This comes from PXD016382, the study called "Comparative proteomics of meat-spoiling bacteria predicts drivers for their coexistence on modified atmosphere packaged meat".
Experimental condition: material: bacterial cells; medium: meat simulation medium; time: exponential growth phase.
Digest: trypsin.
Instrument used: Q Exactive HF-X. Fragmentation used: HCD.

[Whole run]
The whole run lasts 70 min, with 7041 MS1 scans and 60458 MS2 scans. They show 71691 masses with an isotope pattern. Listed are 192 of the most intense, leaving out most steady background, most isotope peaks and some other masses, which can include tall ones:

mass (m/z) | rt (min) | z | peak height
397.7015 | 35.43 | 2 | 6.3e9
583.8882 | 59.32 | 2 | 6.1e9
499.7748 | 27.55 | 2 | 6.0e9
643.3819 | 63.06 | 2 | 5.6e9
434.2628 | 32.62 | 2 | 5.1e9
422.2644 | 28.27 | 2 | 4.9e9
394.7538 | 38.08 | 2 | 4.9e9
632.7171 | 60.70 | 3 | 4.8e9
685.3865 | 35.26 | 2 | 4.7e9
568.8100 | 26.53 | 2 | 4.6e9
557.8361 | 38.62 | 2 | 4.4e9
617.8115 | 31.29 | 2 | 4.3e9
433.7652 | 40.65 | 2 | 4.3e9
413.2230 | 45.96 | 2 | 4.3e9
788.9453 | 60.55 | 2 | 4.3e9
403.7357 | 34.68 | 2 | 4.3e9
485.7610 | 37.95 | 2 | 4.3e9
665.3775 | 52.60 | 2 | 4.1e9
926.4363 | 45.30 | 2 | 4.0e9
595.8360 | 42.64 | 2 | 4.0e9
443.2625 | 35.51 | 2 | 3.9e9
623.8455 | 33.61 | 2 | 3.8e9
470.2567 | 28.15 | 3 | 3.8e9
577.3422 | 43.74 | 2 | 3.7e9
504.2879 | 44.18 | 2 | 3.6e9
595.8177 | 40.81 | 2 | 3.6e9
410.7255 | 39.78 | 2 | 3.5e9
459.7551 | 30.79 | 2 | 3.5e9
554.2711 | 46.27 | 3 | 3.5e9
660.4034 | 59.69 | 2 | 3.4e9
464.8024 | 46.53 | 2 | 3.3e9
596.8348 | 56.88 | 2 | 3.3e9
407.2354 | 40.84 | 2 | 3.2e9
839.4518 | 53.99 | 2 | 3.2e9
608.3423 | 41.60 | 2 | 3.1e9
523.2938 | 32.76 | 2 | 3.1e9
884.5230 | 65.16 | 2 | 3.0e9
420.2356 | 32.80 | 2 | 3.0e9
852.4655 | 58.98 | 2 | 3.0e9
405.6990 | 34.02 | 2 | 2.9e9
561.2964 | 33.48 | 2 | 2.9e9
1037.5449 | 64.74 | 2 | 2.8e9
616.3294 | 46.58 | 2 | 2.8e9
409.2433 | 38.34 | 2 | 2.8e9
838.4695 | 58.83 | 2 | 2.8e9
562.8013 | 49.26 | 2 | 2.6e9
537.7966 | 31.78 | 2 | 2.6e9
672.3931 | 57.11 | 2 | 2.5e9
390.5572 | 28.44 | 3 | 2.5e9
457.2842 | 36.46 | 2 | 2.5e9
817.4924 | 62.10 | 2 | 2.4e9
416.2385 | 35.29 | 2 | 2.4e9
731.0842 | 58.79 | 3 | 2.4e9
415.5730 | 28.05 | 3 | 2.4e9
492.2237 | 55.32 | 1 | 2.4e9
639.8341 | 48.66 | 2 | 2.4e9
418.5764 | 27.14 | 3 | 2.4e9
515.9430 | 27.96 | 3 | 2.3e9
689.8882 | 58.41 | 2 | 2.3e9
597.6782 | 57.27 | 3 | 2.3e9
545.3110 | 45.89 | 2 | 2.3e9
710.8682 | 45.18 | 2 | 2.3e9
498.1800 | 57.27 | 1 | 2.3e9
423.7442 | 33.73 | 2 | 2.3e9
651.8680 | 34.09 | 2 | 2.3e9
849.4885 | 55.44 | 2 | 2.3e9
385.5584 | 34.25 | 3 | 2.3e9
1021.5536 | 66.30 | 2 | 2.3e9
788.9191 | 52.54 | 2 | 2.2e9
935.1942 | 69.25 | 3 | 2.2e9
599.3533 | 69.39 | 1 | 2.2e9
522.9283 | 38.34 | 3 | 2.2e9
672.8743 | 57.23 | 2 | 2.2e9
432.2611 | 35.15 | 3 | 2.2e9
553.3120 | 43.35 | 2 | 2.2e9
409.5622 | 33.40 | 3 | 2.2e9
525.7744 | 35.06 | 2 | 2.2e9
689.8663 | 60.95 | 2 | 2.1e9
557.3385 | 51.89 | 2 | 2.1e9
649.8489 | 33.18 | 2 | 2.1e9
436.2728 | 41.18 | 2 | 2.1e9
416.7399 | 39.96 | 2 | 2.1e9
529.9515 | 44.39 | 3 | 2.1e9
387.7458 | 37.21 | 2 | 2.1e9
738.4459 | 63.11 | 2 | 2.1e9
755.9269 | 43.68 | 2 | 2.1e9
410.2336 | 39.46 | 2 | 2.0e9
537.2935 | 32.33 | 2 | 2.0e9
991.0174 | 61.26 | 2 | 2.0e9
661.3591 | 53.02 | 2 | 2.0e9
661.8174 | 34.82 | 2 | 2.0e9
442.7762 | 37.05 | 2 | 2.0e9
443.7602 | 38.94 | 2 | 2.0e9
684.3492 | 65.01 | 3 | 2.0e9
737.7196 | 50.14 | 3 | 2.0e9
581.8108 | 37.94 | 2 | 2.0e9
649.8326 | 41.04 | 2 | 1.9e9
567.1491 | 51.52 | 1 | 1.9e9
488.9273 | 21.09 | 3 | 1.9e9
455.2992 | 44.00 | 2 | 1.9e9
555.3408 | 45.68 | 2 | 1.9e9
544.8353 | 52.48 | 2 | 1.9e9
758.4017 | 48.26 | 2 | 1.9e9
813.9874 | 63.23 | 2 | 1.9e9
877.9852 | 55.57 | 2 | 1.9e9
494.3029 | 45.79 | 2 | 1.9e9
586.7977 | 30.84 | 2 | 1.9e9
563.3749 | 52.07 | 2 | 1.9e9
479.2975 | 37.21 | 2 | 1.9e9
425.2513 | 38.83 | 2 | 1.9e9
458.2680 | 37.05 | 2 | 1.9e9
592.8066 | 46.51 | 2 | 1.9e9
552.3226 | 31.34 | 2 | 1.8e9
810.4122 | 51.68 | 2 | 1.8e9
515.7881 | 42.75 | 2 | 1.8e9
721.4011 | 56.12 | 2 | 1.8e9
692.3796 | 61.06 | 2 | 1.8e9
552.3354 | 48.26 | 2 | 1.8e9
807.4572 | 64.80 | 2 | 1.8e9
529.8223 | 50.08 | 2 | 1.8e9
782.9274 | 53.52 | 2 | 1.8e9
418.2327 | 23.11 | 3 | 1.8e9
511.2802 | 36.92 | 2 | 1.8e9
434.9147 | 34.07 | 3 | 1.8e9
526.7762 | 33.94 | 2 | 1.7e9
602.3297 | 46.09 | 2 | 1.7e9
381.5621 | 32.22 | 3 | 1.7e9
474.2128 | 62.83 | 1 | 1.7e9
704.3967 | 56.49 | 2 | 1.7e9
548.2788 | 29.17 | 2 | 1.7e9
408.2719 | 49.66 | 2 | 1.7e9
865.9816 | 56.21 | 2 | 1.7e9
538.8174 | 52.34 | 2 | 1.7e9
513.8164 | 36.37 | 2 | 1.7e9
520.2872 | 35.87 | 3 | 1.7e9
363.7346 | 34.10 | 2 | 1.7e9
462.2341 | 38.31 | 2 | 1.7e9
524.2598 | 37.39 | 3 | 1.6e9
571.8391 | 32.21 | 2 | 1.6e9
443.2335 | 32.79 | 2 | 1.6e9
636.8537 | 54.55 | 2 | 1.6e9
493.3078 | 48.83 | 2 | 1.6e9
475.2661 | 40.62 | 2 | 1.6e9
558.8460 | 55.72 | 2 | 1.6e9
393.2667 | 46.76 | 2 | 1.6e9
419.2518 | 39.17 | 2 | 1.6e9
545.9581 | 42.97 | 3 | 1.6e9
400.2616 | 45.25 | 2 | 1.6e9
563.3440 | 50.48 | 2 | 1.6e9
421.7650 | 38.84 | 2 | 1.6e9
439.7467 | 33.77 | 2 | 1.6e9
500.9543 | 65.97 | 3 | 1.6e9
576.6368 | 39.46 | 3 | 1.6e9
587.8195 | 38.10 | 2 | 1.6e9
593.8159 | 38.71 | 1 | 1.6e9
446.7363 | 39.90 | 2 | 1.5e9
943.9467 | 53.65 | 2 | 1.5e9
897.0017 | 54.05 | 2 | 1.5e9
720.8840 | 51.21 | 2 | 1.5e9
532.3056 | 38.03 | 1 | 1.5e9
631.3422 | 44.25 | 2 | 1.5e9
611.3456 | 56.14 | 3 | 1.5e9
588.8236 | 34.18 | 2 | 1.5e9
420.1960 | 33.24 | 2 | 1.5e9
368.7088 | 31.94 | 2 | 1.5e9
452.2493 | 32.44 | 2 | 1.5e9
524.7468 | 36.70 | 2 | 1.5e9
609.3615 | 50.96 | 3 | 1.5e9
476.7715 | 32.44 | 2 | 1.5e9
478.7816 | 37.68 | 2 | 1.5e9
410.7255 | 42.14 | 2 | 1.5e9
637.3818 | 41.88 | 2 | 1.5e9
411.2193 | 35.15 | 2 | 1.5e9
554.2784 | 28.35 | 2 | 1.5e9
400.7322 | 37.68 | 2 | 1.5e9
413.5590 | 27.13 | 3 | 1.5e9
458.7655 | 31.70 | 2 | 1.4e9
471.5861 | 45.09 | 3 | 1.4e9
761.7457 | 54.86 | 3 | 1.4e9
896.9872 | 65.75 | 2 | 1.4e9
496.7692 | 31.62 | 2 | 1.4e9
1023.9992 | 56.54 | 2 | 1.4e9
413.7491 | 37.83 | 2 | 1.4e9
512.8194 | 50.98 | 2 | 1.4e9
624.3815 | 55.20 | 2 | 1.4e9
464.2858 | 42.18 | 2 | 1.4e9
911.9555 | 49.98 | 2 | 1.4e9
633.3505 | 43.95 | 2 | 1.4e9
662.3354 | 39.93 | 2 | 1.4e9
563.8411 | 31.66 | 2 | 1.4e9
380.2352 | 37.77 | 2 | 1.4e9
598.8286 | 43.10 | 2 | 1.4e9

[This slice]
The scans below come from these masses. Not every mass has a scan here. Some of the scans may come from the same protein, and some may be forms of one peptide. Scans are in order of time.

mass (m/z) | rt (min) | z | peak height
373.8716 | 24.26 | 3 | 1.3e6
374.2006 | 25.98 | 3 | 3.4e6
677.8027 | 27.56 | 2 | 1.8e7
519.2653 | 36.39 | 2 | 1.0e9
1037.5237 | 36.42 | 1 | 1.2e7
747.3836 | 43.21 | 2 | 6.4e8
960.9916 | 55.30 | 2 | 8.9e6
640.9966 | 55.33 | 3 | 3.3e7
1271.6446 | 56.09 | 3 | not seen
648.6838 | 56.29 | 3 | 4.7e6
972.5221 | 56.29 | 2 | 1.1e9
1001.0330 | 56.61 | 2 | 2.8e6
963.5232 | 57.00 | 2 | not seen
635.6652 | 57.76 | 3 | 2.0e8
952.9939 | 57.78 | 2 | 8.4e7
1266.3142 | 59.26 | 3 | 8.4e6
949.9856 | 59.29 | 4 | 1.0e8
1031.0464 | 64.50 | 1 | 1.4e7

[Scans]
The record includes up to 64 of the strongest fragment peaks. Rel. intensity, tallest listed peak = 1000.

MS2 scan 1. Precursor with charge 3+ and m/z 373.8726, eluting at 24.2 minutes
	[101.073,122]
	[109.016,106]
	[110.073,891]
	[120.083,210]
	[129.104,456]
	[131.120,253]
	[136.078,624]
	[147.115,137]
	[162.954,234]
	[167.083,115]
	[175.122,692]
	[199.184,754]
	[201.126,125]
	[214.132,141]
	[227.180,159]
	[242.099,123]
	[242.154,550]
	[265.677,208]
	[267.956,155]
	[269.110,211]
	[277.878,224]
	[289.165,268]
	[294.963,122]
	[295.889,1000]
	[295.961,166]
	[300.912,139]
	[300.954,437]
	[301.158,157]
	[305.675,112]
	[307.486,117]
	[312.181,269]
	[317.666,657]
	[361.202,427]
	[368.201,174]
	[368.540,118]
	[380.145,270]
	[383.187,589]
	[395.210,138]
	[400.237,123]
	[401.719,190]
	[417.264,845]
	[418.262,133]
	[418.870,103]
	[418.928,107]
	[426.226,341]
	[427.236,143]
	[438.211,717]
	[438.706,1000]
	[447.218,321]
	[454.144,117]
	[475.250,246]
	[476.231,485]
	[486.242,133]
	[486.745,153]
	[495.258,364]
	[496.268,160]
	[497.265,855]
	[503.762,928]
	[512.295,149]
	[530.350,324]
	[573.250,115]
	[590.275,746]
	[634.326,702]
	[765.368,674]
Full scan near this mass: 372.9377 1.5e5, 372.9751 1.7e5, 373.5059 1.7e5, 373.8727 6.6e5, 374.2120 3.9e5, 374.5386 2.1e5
What each peak is: 438.706 y7-NH3(2+) | 503.762 y8(2+) | 110.073 H immonium | 497.265 y4 | 199.184 a2 | 634.326 y5 | 175.122 y1 | 765.368 y6 | 317.666 y5(2+) | 383.187 y6(2+) | 242.154 int(LQ) | 426.226 y3 | 447.218 y7(2+) | 312.181 y2 | 269.110 int(MH) | 368.201 prec-NH3(3+) | 227.180 b2 | 101.073 Q immonium
Proposed sequence: ILQMHANHR
Assignment confidence: 0.99
Other possibilities: none
From: Elongation factor G (fusA, A0A1D2JVD7)

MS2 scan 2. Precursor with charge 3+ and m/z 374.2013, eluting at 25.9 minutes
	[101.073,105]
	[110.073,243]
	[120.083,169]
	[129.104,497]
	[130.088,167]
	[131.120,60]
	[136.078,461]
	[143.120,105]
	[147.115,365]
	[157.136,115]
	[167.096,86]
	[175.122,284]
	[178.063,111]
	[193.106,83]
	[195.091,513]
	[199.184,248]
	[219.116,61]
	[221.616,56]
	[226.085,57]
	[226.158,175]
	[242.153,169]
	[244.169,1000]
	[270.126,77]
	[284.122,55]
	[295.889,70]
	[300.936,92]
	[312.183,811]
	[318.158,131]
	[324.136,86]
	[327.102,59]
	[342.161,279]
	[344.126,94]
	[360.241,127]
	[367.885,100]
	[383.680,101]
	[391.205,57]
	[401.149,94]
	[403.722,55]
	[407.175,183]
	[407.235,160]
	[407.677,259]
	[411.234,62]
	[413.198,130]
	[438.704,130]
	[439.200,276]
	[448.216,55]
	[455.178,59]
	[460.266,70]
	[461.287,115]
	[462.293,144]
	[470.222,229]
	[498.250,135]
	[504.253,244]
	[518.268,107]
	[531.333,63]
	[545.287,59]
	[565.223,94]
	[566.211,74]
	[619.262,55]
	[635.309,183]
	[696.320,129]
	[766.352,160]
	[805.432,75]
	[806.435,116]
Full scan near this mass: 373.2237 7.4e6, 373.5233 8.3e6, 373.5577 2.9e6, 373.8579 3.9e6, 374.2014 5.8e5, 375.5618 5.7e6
Relative to scan 1, this peptide measures about 0.99 Da heavier. Shared peaks include that scan's y1 and y2. Moved by the same mass, divided by the ion's charge: scan 1's y4 to 498.250, y5 to 635.309, y5(2+) to 318.158, y6 to 766.352, y6(2+) to 383.680.
What each peak is: 312.183 y2 | 175.122 y1 | 439.200 y7-NH3(2+) | 199.184 a2 | 504.253 y8(2+) | 110.073 H immonium | 635.309 y5 | 766.352 y6 | 498.250 y4 | 318.158 y5(2+) | 101.073 Q immonium | 383.680 y6(2+) | 324.136 int(HAN(+0.98)) | 455.178 int(MHAN(+0.98))
Proposed sequence: ILQMHAN(+0.98)HR
Assignment confidence: 0.98
Other possibilities: none
From: Elongation factor G (fusA, A0A1D2JVD7)

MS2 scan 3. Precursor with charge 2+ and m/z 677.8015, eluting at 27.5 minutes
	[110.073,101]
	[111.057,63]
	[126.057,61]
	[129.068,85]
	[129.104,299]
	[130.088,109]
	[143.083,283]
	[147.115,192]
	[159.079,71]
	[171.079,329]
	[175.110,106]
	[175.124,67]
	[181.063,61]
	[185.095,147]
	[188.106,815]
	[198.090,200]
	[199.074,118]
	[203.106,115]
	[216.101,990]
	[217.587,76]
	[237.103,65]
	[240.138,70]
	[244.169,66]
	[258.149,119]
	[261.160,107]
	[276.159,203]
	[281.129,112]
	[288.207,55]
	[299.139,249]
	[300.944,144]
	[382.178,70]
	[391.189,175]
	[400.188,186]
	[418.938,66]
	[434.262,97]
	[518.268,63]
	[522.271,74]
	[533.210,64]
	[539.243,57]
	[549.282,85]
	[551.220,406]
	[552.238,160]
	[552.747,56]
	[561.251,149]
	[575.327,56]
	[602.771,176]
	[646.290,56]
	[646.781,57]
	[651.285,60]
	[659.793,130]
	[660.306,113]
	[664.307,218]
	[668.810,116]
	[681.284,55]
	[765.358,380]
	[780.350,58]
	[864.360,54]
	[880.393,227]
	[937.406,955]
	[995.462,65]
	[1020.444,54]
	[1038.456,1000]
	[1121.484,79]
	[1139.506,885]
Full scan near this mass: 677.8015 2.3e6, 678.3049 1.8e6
What each peak is: 1038.456 y9 | 216.101 b2 | 937.406 y8 | 1139.506 y10 | 188.106 a2 | 551.220 y4 | 765.358 y6 | 129.104 y1-H2O | 299.139 b3-H2O | 880.393 y7 | 664.307 y5 | 276.159 y2 | 198.090 b2-H2O | 147.115 y1 | 400.188 b4-H2O | 391.189 y3 | 561.251 y10-H2O(2+) | 185.095 int(TT-H2O) | 258.149 y2-H2O | 199.074 b2-NH3 | 203.106 int(TT) | 130.088 y1-NH3 | 175.110 int(TT-CO) | 1121.484 y10-H2O | 159.079 int(TG) | 533.210 y4-H2O | 646.290 y5-H2O | 1020.444 y9-H2O
Proposed sequence: NTTTGDTLC(+57.02)DEK
Assignment confidence: 0.99
Other possibilities: none
From: Elongation factor G (fusA, A0A1D2JVD7)

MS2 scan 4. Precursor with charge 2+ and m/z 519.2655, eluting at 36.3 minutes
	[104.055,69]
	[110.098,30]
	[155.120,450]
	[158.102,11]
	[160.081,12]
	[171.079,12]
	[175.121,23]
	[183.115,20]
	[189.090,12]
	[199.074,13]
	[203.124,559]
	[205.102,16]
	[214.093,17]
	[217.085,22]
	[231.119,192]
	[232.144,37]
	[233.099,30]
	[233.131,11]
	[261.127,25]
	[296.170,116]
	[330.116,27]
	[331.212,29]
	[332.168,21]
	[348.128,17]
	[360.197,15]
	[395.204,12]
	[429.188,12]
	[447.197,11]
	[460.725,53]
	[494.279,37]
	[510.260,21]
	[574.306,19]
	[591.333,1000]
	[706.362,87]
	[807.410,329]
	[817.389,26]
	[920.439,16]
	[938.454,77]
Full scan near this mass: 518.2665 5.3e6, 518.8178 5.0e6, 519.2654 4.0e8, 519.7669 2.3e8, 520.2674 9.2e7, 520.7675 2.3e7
What each peak is: 591.333 y5 | 203.124 a2 | 807.410 y7 | 231.119 b2 | 296.170 y5(2+) | 706.362 y6 | 938.454 y8 | 104.055 M immonium | 460.725 y8-H2O(2+) | 494.279 y4 | 232.144 y2 | 233.099 int(MT) | 331.212 y3 | 330.116 int(MTD-H2O) | 261.127 int(PY) | 175.121 y1 | 217.085 int(TD) | 332.168 b3 | 510.260 prec-H2O(2+) | 574.306 y5-NH3 | 348.128 int(MTD) | 205.102 int(MT-CO) | 920.439 y8-H2O | 360.197 int(PYV) | 199.074 int(TD-H2O) | 395.204 y7-H2O(2+) | 429.188 b4-H2O | 189.090 int(TD-CO) | 233.131 int(PY-CO) | 447.197 b4
Proposed sequence: VMTDPYVGR
Assignment confidence: 0.99
Other possibilities: none
From: Elongation factor G (fusA, A0A1D2JVD7)

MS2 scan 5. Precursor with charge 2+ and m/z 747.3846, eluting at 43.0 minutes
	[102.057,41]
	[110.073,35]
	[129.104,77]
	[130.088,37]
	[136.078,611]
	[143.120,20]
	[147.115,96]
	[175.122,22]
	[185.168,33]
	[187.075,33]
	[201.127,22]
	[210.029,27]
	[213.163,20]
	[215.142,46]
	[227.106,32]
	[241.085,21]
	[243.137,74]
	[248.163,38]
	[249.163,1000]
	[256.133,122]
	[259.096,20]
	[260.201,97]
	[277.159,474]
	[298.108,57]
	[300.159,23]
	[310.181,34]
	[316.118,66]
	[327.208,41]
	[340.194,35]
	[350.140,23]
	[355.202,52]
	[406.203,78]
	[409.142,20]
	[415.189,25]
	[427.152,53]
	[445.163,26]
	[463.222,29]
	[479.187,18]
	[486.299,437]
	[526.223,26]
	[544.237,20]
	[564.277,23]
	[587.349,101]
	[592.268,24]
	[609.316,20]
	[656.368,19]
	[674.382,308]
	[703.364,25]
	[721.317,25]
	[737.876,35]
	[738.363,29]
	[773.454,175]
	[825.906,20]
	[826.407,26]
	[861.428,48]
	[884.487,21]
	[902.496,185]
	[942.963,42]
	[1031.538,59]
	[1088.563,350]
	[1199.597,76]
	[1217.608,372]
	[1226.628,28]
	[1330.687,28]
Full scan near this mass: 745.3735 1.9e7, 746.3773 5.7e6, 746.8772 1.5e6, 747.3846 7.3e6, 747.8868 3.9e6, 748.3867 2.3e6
What each peak is: 249.163 a2 | 136.078 Y immonium | 277.159 b2 | 486.299 y4 | 1217.608 y11 | 1088.563 y10 | 674.382 y6 | 902.496 y8 | 773.454 y7 | 587.349 y5 | 260.201 y2 | 147.115 y1 | 406.203 b3 | 129.104 y1-H2O | 1199.597 y11-H2O | 243.137 int(LE) | 316.118 int(EGE) | 1031.538 y9 | 298.108 int(EGE-H2O) | 215.142 int(LE-CO) | 102.057 E immonium | 130.088 y1-NH3 | 340.194 int(PEL) | 187.075 int(EG) | 227.106 int(PE) | 463.222 b4 | 1330.687 y12 | 445.163 int(EGEE) | 415.189 int(GEEV) | 721.317 b6 | 592.268 b5 | 300.159 int(LEG) | 564.277 a5 | 884.487 y8-H2O | 241.085 int(EE-H2O) | 259.096 int(EE) | 656.368 y6-H2O
Proposed sequence: YLEGEEVSTPELK
Assignment confidence: 0.99
Other possibilities: none
From: Elongation factor G (fusA, A0A1D2JVD7)

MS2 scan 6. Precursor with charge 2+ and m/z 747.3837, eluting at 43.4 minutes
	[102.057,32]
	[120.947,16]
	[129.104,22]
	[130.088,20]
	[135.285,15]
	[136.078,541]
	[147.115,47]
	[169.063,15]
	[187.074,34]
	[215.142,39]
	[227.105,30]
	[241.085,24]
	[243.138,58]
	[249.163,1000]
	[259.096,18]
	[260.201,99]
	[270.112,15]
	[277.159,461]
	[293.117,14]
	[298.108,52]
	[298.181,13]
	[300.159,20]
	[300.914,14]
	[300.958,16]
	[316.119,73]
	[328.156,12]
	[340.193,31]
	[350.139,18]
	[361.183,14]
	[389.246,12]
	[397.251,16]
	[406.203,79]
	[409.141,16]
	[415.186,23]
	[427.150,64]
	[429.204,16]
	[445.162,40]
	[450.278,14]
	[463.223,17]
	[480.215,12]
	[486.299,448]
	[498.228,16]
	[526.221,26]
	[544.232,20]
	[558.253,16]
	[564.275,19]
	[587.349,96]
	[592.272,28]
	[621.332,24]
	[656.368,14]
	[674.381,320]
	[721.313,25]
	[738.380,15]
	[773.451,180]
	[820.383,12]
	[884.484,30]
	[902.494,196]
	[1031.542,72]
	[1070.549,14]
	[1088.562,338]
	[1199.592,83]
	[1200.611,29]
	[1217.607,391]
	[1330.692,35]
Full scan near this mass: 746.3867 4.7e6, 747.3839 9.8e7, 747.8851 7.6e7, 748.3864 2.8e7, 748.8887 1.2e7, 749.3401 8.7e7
Same precursor as scan 5 and at about the same time. The peaks in common include scan 5's y5, y6, y7, y8, y9, y10, y11 and y12.
What each peak is: 249.163 a2 | 136.078 Y immonium | 277.159 b2 | 486.299 y4 | 1217.607 y11 | 1088.562 y10 | 674.381 y6 | 902.494 y8 | 773.451 y7 | 260.201 y2 | 587.349 y5 | 1199.592 y11-H2O | 406.203 b3 | 316.119 int(EGE) | 1031.542 y9 | 243.138 int(LE) | 298.108 int(EGE-H2O) | 147.115 y1 | 445.162 int(EGEE) | 215.142 int(LE-CO) | 1330.692 y12 | 187.074 int(EG) | 102.057 E immonium | 340.193 int(PEL) | 227.105 int(PE) | 884.484 y8-H2O | 592.272 b5 | 721.313 b6 | 241.085 int(EE-H2O) | 415.186 int(GEEV) | 129.104 y1-H2O | 130.088 y1-NH3 | 300.159 int(LEG) | 564.275 a5 | 259.096 int(EE) | 463.223 b4 | 429.204 int(LEGE) | 169.063 int(EG-H2O) | 738.380 prec-H2O(2+) | 1070.549 y10-H2O | 656.368 y6-H2O | 389.246 y3 | 820.383 b7 | 328.156 int(TPE)
Proposed sequence: YLEGEEVSTPELK
Assignment confidence: 0.99
Other possibilities: none
From: Elongation factor G (fusA, A0A1D2JVD7)

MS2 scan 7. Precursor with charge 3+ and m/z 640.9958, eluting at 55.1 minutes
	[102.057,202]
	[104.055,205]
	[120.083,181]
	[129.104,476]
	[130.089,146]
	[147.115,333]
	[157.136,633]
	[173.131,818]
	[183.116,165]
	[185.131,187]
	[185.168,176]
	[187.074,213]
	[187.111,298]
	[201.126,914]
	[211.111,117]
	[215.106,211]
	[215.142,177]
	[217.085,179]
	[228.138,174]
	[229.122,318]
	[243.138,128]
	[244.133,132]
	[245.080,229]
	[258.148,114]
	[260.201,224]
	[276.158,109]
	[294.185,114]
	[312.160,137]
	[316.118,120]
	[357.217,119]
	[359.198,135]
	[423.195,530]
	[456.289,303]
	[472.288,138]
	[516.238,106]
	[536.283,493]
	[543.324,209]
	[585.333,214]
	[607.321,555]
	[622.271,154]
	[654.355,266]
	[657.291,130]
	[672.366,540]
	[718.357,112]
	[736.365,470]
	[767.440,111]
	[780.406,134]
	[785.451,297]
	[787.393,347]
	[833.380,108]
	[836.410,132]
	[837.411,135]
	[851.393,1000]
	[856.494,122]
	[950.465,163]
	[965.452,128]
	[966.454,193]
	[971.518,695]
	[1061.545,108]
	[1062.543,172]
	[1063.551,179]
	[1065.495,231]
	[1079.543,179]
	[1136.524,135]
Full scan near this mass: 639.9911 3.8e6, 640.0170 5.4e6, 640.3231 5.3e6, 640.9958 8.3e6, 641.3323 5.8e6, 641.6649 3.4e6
What each peak is: 851.393 y7 | 201.126 int(SI) | 173.131 int(SI-CO) | 971.518 b9 | 157.136 int(IA-CO) | 607.321 y5 | 672.366 b6 | 423.195 y3 | 536.283 y4 | 129.104 y1-H2O | 736.365 y6 | 787.393 y7-CH4SO | 147.115 y1 | 229.122 int(VE) | 456.289 b4 | 187.111 int(DV-CO) | 785.451 b7 | 654.355 b6-H2O | 1065.495 y9 | 245.080 int(DE) | 585.333 b5 | 187.074 int(AD) | 215.106 int(DV) | 543.324 y5-CH4SO | 104.055 M immonium | 102.057 E immonium | 185.131 int(IA) | 217.085 int(ES) | 183.116 int(SI-H2O) | 950.465 y8 | 130.089 y1-NH3 | 359.198 y3-CH4SO | 1136.524 y10 | 244.133 b2 | 856.494 b8 | 316.118 int(DEA) | 357.217 b3 | 211.111 int(VE-H2O) | 258.148 y2-H2O | 718.357 y6-H2O | 767.440 b7-H2O | 276.158 y2 | 833.380 y7-H2O
Proposed sequence: DKLVESIADVDEAIM(+15.99)EK
Assignment confidence: 0.99
Other possibilities: none
From: Elongation factor G (fusA, A0A1D2JVD7)

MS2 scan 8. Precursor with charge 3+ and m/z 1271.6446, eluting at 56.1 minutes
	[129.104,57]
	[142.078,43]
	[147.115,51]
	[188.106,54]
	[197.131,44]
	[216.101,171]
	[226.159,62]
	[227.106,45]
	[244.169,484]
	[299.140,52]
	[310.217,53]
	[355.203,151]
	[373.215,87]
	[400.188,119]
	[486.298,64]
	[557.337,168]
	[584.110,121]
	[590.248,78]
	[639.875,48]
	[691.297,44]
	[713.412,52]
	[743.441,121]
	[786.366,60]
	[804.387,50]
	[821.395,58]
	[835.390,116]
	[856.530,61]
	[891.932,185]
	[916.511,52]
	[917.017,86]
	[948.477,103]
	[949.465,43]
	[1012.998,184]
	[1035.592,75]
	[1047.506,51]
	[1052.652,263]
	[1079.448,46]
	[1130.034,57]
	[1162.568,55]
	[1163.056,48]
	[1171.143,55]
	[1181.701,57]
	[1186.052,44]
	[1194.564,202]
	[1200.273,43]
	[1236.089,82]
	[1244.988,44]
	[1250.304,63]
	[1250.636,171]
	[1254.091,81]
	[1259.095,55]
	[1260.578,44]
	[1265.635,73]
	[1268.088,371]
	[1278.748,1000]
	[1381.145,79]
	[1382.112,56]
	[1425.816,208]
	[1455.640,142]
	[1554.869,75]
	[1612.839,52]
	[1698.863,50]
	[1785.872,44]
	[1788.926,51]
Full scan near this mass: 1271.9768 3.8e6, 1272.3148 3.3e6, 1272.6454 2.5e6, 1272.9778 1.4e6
What each peak is: 1278.748 y12 | 244.169 y2 | 1268.088 b22(2+) | 1052.652 y10 | 1425.816 y13 | 1194.564 b21(2+) | 891.932 b16(2+) | 1012.998 b18(2+) | 1250.636 prec-CH4SO(3+)+i | 216.101 b2 | 557.337 y5 | 355.203 y3-H2O | 1455.640 b13-H2O | 743.441 y7 | 400.188 b4-H2O | 835.390 b15(2+) | 948.477 b17(2+) | 373.215 y3 | 1381.145 b24(2+) | 590.248 b6 | 1554.869 y14 | 1265.635 prec-H2O(3+) | 486.298 y4 | 1250.304 prec-CH4SO(3+) | 226.159 y2-H2O | 856.530 y8 | 786.366 b8-H2O | 1130.034 b20(2+) | 129.104 y1-H2O | 1181.701 y11 | 1259.095 b22-H2O(2+) | 188.106 a2 | 310.217 int(PVI) | 299.140 b3-H2O | 713.412 y13(2+) | 1047.506 b19-H2O(2+) | 1788.926 y16 | 147.115 y1 | 804.387 b8 | 639.875 y12(2+) | 1079.448 b10 | 227.106 int(PE) | 691.297 b7 | 1186.052 b21-NH3(2+) | 197.131 int(PV)
Proposed sequence: NTTTGDTLC(+57.02)DEKHPVILESM(+15.99)EFPEPVISVAIEPK
Assignment confidence: 0.99
Other possibilities: none
From: Elongation factor G (fusA, A0A1D2JVD7)

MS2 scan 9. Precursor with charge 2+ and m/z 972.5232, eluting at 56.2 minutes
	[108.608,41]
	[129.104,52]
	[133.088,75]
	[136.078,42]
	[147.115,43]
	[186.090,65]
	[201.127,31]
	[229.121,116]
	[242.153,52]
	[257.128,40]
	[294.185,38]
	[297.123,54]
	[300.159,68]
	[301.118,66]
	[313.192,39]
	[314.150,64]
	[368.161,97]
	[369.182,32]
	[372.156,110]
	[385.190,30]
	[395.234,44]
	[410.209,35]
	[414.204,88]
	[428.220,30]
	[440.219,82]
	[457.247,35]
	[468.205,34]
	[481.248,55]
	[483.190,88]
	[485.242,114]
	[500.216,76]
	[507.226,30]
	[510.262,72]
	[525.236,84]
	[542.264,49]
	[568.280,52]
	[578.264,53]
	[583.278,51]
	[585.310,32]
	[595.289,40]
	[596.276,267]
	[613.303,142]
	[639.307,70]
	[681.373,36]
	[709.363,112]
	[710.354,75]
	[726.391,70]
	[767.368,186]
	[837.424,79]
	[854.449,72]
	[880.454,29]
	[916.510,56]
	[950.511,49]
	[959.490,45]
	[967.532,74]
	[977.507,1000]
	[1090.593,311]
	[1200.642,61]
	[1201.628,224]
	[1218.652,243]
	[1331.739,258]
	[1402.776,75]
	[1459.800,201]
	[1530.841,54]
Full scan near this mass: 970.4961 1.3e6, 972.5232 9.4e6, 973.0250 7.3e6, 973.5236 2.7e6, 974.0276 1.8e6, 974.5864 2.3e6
What each peak is: 977.507 y9 | 1090.593 y10 | 596.276 b7-NH3 | 1331.739 y12 | 1218.652 y11 | 1201.628 y11-NH3 | 1459.800 y14 | 767.368 y7 | 613.303 b7 | 229.121 b2 | 485.242 b5 | 709.363 b8-NH3 | 372.156 int(DANA) | 414.204 b4 | 525.236 b6-NH3 | 837.424 b9-NH3 | 1402.776 y13 | 967.532 b10 | 854.449 b9 | 510.262 y4 | 726.391 b8 | 639.307 y5 | 300.159 b3 | 301.118 int(DAN) | 186.090 int(AN) | 314.150 int(ANAG) | 1200.642 y11-H2O | 1530.841 y15 | 242.153 int(IQ) | 129.104 y1-H2O | 583.278 int(PIGAED) | 542.264 b6 | 950.511 b10-NH3 | 959.490 y9-H2O | 395.234 y3 | 147.115 y1 | 257.128 int(ANA) | 595.289 b7-H2O | 313.192 int(AIQ) | 294.185 y2 | 457.247 a5 | 585.310 a7 | 201.127 a2 | 880.454 y8
Proposed sequence: LDANAGAIQLPIGAEDTFK
Assignment confidence: 0.99
Other possibilities: none
From: Elongation factor G (fusA, A0A1D2JVD7)

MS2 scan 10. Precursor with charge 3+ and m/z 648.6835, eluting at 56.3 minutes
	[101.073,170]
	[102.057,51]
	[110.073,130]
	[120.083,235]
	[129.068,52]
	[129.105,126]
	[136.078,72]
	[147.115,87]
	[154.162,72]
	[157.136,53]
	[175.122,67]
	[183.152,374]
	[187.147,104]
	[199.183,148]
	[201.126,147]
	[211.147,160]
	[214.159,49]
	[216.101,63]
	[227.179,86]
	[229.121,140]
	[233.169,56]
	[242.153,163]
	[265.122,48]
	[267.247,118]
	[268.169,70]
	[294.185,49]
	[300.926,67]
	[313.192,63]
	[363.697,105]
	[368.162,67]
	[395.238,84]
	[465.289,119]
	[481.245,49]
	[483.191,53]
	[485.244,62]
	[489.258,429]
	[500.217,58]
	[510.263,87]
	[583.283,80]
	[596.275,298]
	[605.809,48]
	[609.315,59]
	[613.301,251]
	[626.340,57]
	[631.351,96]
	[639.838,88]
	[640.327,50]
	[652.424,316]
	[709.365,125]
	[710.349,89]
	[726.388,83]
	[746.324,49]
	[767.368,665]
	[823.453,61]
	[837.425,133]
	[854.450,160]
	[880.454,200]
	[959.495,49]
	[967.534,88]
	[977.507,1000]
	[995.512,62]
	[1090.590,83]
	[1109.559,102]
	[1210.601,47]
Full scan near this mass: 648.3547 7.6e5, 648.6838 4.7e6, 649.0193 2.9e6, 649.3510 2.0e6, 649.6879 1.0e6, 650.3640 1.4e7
Same neutral mass as scan 9, at another charge and at about the same time. Shared peaks include that scan's y1, y2, y3, y4, y7, y8, y9 and y10.
What each peak is: 977.507 y9 | 767.368 y7 | 489.258 y9(2+) | 183.152 int(LP-CO) | 596.275 b7-NH3 | 613.301 b7 | 120.083 F immonium | 880.454 y8 | 101.073 Q immonium | 242.153 int(IQ) | 211.147 int(LP) | 854.450 b9 | 201.126 a2 | 229.121 b2 | 837.425 b9-NH3 | 129.105 y1-H2O | 709.365 b8-NH3 | 710.349 y6 | 967.534 b10 | 510.263 y4 | 147.115 y1 | 395.238 y3 | 726.388 b8 | 1090.590 y10 | 583.283 int(PIGAED) | 268.169 int(PIG) | 313.192 int(AIQ) | 485.244 b5 | 129.068 int(AG) | 102.057 E immonium | 214.159 int(IQ-CO) | 959.495 y9-H2O | 294.185 y2
Proposed sequence: LDANAGAIQLPIGAEDTFK
Assignment confidence: 0.99
Other possibilities: none
From: Elongation factor G (fusA, A0A1D2JVD7)

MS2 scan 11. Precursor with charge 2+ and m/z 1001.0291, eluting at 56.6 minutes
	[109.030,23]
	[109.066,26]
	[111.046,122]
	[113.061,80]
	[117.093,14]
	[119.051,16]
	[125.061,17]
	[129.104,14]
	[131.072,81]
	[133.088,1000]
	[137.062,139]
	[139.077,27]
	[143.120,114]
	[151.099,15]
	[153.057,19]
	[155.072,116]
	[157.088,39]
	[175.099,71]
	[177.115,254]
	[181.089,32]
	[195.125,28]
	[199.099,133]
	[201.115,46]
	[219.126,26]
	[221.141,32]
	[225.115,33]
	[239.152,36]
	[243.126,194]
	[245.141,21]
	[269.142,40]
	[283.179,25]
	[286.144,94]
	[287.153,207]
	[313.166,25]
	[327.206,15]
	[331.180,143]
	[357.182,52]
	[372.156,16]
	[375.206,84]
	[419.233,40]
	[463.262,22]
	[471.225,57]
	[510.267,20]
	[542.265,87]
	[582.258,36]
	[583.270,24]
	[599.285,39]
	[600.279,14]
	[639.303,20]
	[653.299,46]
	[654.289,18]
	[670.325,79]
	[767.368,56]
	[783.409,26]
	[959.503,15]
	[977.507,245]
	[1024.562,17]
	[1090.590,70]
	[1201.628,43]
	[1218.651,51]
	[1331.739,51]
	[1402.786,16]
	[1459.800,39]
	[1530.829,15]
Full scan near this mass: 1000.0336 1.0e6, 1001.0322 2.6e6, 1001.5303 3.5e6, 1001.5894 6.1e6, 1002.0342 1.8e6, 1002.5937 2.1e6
Against scan 9, this peptide measures about 57.01 Da heavier. Shared peaks include scan 9's y7, y9, y10, y11, y12, y13, y14 and y15. Shifted by that mass: that scan's b4 to 471.225, b5 to 542.265, b6 to 599.285, b7 to 670.325, b8 to 783.409.
What each peak is: 977.507 y9 | 143.120 a1 | 286.144 b2 | 542.265 b5 | 670.325 b7 | 1090.590 y10 | 471.225 b4 | 767.368 y7 | 357.182 b3 | 1218.651 y11 | 1331.739 y12 | 653.299 b7-NH3 | 1201.628 y11-NH3 | 599.285 b6 | 1459.800 y14 | 582.258 b6-NH3 | 783.409 b8 | 639.303 y5 | 510.267 y4 | 1024.562 b10 | 372.156 int(DANA) | 1402.786 y13 | 959.503 y9-H2O | 1530.829 y15 | 129.104 y1-H2O
Proposed sequence: (+57.02)-LDANAGAIQLPIGAEDTFK
Assignment confidence: 0.65
Other possibilities: LD(+57.02)ANAGAIQLPIGAEDTFK (0.05)
From: Elongation factor G (fusA, A0A1D2JVD7), if the peptide is right

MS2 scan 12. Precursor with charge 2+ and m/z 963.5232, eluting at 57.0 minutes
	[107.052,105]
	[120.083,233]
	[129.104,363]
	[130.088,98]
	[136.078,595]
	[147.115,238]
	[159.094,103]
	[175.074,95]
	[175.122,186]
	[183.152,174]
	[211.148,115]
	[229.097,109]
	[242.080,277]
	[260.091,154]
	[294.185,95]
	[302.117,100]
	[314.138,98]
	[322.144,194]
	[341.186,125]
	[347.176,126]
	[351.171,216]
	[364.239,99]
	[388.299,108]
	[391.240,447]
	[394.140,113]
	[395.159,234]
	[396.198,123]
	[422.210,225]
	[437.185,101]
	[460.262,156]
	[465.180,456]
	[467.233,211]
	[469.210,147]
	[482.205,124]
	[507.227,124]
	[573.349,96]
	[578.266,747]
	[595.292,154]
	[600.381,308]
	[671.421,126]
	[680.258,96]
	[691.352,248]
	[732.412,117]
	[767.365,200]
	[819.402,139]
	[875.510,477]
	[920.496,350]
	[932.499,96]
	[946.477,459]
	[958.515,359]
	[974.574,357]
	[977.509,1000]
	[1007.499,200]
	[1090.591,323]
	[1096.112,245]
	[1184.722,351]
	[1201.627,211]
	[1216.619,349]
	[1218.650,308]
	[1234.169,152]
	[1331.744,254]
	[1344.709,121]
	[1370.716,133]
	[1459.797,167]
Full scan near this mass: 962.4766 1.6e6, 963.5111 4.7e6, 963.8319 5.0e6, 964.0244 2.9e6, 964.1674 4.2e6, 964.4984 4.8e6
What each peak is: 977.509 y9 | 578.266 b7-NH3 | 129.104 y1-H2O | 1090.591 y10 | 1218.650 y11 | 1331.744 y12 | 691.352 b8-NH3 | 147.115 y1 | 120.083 F immonium | 467.233 b5 | 1201.627 y11-NH3 | 767.365 y7 | 1459.797 y14 | 595.292 b7 | 819.402 b9-NH3 | 507.227 b6-NH3 | 396.198 b4 | 130.088 y1-NH3 | 932.499 b10-NH3 | 294.185 y2
Proposed sequence: LD(-18.01)ANAGAIQLPIGAEDTFK
Assignment confidence: 0.35
Other possibilities: none
From: Elongation factor G (fusA, A0A1D2JVD7), if the peptide is right

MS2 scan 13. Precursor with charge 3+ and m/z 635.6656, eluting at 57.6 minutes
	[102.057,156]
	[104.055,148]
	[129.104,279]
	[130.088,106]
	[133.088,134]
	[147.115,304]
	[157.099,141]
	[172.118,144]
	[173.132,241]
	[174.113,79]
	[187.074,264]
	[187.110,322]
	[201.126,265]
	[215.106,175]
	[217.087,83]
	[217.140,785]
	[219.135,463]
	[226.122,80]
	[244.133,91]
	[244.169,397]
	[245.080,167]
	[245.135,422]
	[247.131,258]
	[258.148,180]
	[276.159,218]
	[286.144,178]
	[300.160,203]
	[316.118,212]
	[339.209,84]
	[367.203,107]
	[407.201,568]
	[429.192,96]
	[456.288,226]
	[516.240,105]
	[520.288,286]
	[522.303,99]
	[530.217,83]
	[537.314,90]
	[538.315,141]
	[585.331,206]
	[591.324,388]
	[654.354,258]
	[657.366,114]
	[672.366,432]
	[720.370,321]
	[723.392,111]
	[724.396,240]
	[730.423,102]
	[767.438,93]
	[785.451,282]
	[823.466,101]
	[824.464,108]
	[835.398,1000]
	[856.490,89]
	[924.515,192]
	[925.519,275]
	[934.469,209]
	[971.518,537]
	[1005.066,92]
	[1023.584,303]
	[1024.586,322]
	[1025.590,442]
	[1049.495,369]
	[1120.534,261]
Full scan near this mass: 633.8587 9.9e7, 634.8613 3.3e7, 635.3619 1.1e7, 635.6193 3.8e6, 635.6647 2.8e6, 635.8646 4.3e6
Against scan 7, this peptide measures about 15.99 Da lighter. The peaks in common include that scan's b4, b5, b6, b7, b8, b9, y1 and y2. Moved by the same mass: scan 7's y3 to 407.201, y4 to 520.288, y5 to 591.324, y6 to 720.370, y7 to 835.398.
What each peak is: 835.398 y7 | 217.140 int(IM-CO) | 407.201 y3 | 971.518 b9 | 672.366 b6 | 245.135 int(IM) | 591.324 y5 | 1049.495 y9 | 187.110 int(DV-CO) | 720.370 y6 | 147.115 y1 | 520.288 y4 | 785.451 b7 | 129.104 y1-H2O | 201.126 int(SI) | 187.074 int(AD) | 1120.534 y10 | 654.354 b6-H2O | 173.132 int(SI-CO) | 456.288 b4 | 276.159 y2 | 316.118 int(DEA) | 934.469 y8 | 585.331 b5 | 300.160 int(IAD) | 258.148 y2-H2O | 286.144 int(ADV) | 215.106 int(DV) | 245.080 int(DE) | 102.057 E immonium | 104.055 M immonium | 130.088 y1-NH3 | 767.438 b7-H2O | 244.133 b2 | 856.490 b8 | 339.209 b3-H2O | 217.087 int(ES) | 226.122 b2-H2O
Proposed sequence: DKLVESIADVDEAIMEK
Assignment confidence: 0.99
Other possibilities: none
From: Elongation factor G (fusA, A0A1D2JVD7)

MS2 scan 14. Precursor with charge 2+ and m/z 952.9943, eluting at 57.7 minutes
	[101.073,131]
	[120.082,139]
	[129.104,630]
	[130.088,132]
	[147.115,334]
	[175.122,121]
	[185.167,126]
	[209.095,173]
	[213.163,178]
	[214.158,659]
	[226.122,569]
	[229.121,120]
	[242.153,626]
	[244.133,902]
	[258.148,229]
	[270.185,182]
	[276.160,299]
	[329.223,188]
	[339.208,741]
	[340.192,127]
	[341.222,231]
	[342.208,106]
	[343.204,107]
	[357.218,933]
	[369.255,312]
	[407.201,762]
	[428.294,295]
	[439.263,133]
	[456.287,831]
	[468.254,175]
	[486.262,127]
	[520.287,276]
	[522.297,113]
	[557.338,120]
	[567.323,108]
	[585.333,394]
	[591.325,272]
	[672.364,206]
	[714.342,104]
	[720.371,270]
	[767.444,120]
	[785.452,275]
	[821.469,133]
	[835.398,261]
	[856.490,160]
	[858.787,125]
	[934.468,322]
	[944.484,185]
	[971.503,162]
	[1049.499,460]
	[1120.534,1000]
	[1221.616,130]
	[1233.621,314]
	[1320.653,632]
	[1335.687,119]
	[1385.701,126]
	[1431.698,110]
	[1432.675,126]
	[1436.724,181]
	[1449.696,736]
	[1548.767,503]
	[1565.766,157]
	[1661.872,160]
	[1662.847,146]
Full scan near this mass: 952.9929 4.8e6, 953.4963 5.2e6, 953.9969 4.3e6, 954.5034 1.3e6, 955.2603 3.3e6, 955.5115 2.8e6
The same neutral mass as scan 13, in a different charge state and at about the same time. Recurring here: that scan's y3, y4, y5, y6, y7, y8, y9 and y10.
What each peak is: 1120.534 y10 | 357.218 b3 | 244.133 b2 | 456.287 b4 | 407.201 y3 | 339.208 b3-H2O | 1449.696 y13 | 1320.653 y12 | 129.104 y1-H2O | 226.122 b2-H2O | 1548.767 y14 | 1049.499 y9 | 585.333 b5 | 147.115 y1 | 934.468 y8 | 1233.621 y11 | 276.160 y2 | 428.294 a4 | 520.287 y4 | 785.452 b7 | 591.325 y5 | 720.371 y6 | 835.398 y7 | 258.148 y2-H2O | 672.364 b6 | 329.223 a3 | 944.484 prec-NH3(2+) | 213.163 int(LV) | 856.490 b8 | 439.263 b4-NH3 | 130.088 y1-NH3 | 340.192 b3-NH3 | 486.262 b9(2+) | 185.167 int(LV-CO) | 1385.701 b13 | 1432.675 y13-NH3 | 229.121 int(VE) | 767.444 b7-H2O | 557.338 a5 | 1431.698 y13-H2O | 567.323 b5-H2O | 342.208 int(LVE)
Proposed sequence: DKLVESIADVDEAIMEK
Assignment confidence: 0.99
Other possibilities: none
From: Elongation factor G (fusA, A0A1D2JVD7)

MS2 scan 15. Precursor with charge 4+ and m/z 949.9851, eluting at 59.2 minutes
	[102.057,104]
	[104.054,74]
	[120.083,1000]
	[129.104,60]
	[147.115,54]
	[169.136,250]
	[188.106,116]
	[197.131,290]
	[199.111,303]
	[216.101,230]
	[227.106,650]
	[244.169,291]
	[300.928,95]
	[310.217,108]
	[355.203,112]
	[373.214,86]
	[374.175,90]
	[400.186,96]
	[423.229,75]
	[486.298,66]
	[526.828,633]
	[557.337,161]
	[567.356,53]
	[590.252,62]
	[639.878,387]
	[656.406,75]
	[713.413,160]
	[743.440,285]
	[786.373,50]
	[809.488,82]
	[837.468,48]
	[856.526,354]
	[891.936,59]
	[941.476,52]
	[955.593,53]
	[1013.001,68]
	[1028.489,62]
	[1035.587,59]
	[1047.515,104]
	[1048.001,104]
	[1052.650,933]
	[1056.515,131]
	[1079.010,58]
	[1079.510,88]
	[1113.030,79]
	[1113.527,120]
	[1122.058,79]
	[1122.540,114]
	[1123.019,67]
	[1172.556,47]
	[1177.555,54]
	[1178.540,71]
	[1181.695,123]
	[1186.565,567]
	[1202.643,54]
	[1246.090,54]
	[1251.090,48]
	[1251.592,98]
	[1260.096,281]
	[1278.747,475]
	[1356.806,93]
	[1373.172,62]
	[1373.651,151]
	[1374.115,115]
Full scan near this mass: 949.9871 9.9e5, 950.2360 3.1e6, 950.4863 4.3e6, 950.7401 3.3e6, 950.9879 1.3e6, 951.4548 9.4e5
Compared with scan 8, the neutral mass is about 16.00 Da lighter. Recurring here: scan 8's y5, y7, y8, y10, y11, y12, y12(2+) and y13(2+). Shifted by that mass, divided by the ion's charge: that scan's b21(2+) to 1186.565, b22(2+) to 1260.096.
What each peak is: 120.083 F immonium | 1052.650 y10 | 227.106 int(PE) | 526.828 y10(2+) | 1186.565 b21(2+) | 1278.747 y12 | 639.878 y12(2+) | 856.526 y8 | 199.111 int(PE-CO) | 244.169 y2 | 197.131 int(PV) | 743.440 y7 | 1260.096 b22(2+) | 169.136 int(PV-CO) | 216.101 b2 | 557.337 y5 | 713.413 y13(2+) | 1056.515 b19(2+) | 1181.695 y11 | 1113.527 b20-NH3(2+) | 188.106 a2 | 355.203 y3-H2O | 310.217 int(PVI) | 1047.515 b19-H2O(2+) | 102.057 E immonium | 1048.001 b19-NH3(2+) | 1251.592 b22-H2O(2+)+i | 400.186 b4-H2O | 374.175 int(EFP) | 373.214 y3 | 1113.030 b20-H2O(2+) | 423.229 int(PEPV) | 656.406 y6 | 104.054 M immonium | 1013.001 b18(2+) | 486.298 y4 | 590.252 b6 | 129.104 y1-H2O | 891.936 b16(2+) | 1177.555 b21-H2O(2+) | 147.115 y1 | 567.356 int(PVISVA) | 955.593 y9 | 786.373 b8-H2O | 1251.090 b22-H2O(2+)
Proposed sequence: NTTTGDTLC(+57.02)DEKHPVILESMEFPEPVISVAIEPK
Assignment confidence: 0.99
Other possibilities: none
From: Elongation factor G (fusA, A0A1D2JVD7)

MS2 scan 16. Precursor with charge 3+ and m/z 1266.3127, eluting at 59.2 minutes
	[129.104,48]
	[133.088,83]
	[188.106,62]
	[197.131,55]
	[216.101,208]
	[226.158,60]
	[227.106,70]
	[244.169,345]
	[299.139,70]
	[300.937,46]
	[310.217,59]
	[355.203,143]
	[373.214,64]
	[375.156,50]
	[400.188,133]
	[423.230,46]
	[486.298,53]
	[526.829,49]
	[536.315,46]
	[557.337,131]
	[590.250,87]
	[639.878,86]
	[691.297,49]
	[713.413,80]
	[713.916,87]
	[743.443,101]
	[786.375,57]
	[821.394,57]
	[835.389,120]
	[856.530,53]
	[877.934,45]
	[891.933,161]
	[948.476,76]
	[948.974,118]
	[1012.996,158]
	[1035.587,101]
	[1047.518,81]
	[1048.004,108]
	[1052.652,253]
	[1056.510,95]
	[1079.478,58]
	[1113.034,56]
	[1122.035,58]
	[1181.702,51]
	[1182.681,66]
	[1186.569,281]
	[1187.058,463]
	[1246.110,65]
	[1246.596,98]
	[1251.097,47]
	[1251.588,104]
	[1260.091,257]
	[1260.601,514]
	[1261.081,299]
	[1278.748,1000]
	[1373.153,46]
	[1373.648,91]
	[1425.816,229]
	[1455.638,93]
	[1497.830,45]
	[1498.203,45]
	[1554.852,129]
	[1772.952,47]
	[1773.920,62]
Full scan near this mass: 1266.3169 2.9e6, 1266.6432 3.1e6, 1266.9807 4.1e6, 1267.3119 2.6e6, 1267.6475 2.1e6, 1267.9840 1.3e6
The same neutral mass as scan 15, at another charge and at about the same time. Recurring here: scan 15's y7, y8, y10, y10(2+), y11, y12, y12(2+) and y13(2+).
What each peak is: 1278.748 y12 | 1260.601 b22(2+)+i | 244.169 y2 | 1260.091 b22(2+) | 1052.652 y10 | 1425.816 y13 | 216.101 b2 | 891.933 b16(2+) | 1012.996 b18(2+) | 355.203 y3-H2O | 400.188 b4-H2O | 557.337 y5 | 1554.852 y14 | 835.389 b15(2+) | 948.974 b17(2+)+i | 1048.004 b19-NH3(2+) | 1251.588 b22-NH3(2+) | 743.443 y7 | 1056.510 b19(2+) | 1455.638 b13-H2O | 1373.648 b24(2+)+i | 713.916 y13(2+)+i | 590.250 b6 | 639.878 y12(2+) | 1047.518 b19-H2O(2+) | 713.413 y13(2+) | 948.476 b17(2+) | 227.106 int(PE) | 299.139 b3-H2O | 373.214 y3 | 188.106 a2 | 226.158 y2-H2O | 310.217 int(PVI) | 1122.035 b20(2+) | 786.375 b8-H2O | 1113.034 b20-H2O(2+) | 197.131 int(PV) | 856.530 y8 | 486.298 y4 | 1181.702 y11 | 375.156 int(TTGD) | 691.297 b7 | 526.829 y10(2+) | 129.104 y1-H2O | 1772.952 y16 | 1251.097 b22-H2O(2+) | 423.230 int(PEPV) | 1373.153 b24(2+) | 536.315 int(PEPVI)
Proposed sequence: NTTTGDTLC(+57.02)DEKHPVILESMEFPEPVISVAIEPK
Assignment confidence: 0.99
Other possibilities: none
From: Elongation factor G (fusA, A0A1D2JVD7)

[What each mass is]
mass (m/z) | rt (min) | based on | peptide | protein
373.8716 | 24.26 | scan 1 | ILQMHANHR | fusA
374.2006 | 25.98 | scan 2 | ILQMHAN(+0.98)HR | fusA
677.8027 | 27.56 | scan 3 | NTTTGDTLC(+57.02)DEK | fusA
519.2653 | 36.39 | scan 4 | VMTDPYVGR | fusA
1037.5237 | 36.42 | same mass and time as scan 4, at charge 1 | VMTDPYVGR | fusA
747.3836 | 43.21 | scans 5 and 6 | YLEGEEVSTPELK | fusA
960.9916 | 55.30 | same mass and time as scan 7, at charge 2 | DKLVESIADVDEAIM(+15.99)EK | fusA
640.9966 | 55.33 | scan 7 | DKLVESIADVDEAIM(+15.99)EK | fusA
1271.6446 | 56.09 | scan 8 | NTTTGDTLC(+57.02)DEKHPVILESM(+15.99)EFPEPVISVAIEPK | fusA
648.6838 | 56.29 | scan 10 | LDANAGAIQLPIGAEDTFK | fusA
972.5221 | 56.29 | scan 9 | LDANAGAIQLPIGAEDTFK | fusA
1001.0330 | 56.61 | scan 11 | (+57.02)-LDANAGAIQLPIGAEDTFK (uncertain) | fusA, if the peptide is right
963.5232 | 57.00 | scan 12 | LD(-18.01)ANAGAIQLPIGAEDTFK (only a guess) | fusA, if the peptide is right
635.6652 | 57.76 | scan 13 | DKLVESIADVDEAIMEK | fusA
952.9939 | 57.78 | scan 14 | DKLVESIADVDEAIMEK | fusA
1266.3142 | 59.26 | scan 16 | NTTTGDTLC(+57.02)DEKHPVILESMEFPEPVISVAIEPK | fusA
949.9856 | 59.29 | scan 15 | NTTTGDTLC(+57.02)DEKHPVILESMEFPEPVISVAIEPK | fusA
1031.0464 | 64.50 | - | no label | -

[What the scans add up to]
- Scans 1, 2, 3, 4, 5, 6, 7, 8, 9, 10, 13, 14, 15 and 16: 7 peptides of Elongation factor G (fusA, A0A1D2JVD7). These scans cover residues 155-173, 212-241, 314-322, 353-361 and 380-413 of its 691 residues. Scans 11 and 12 may belong here too.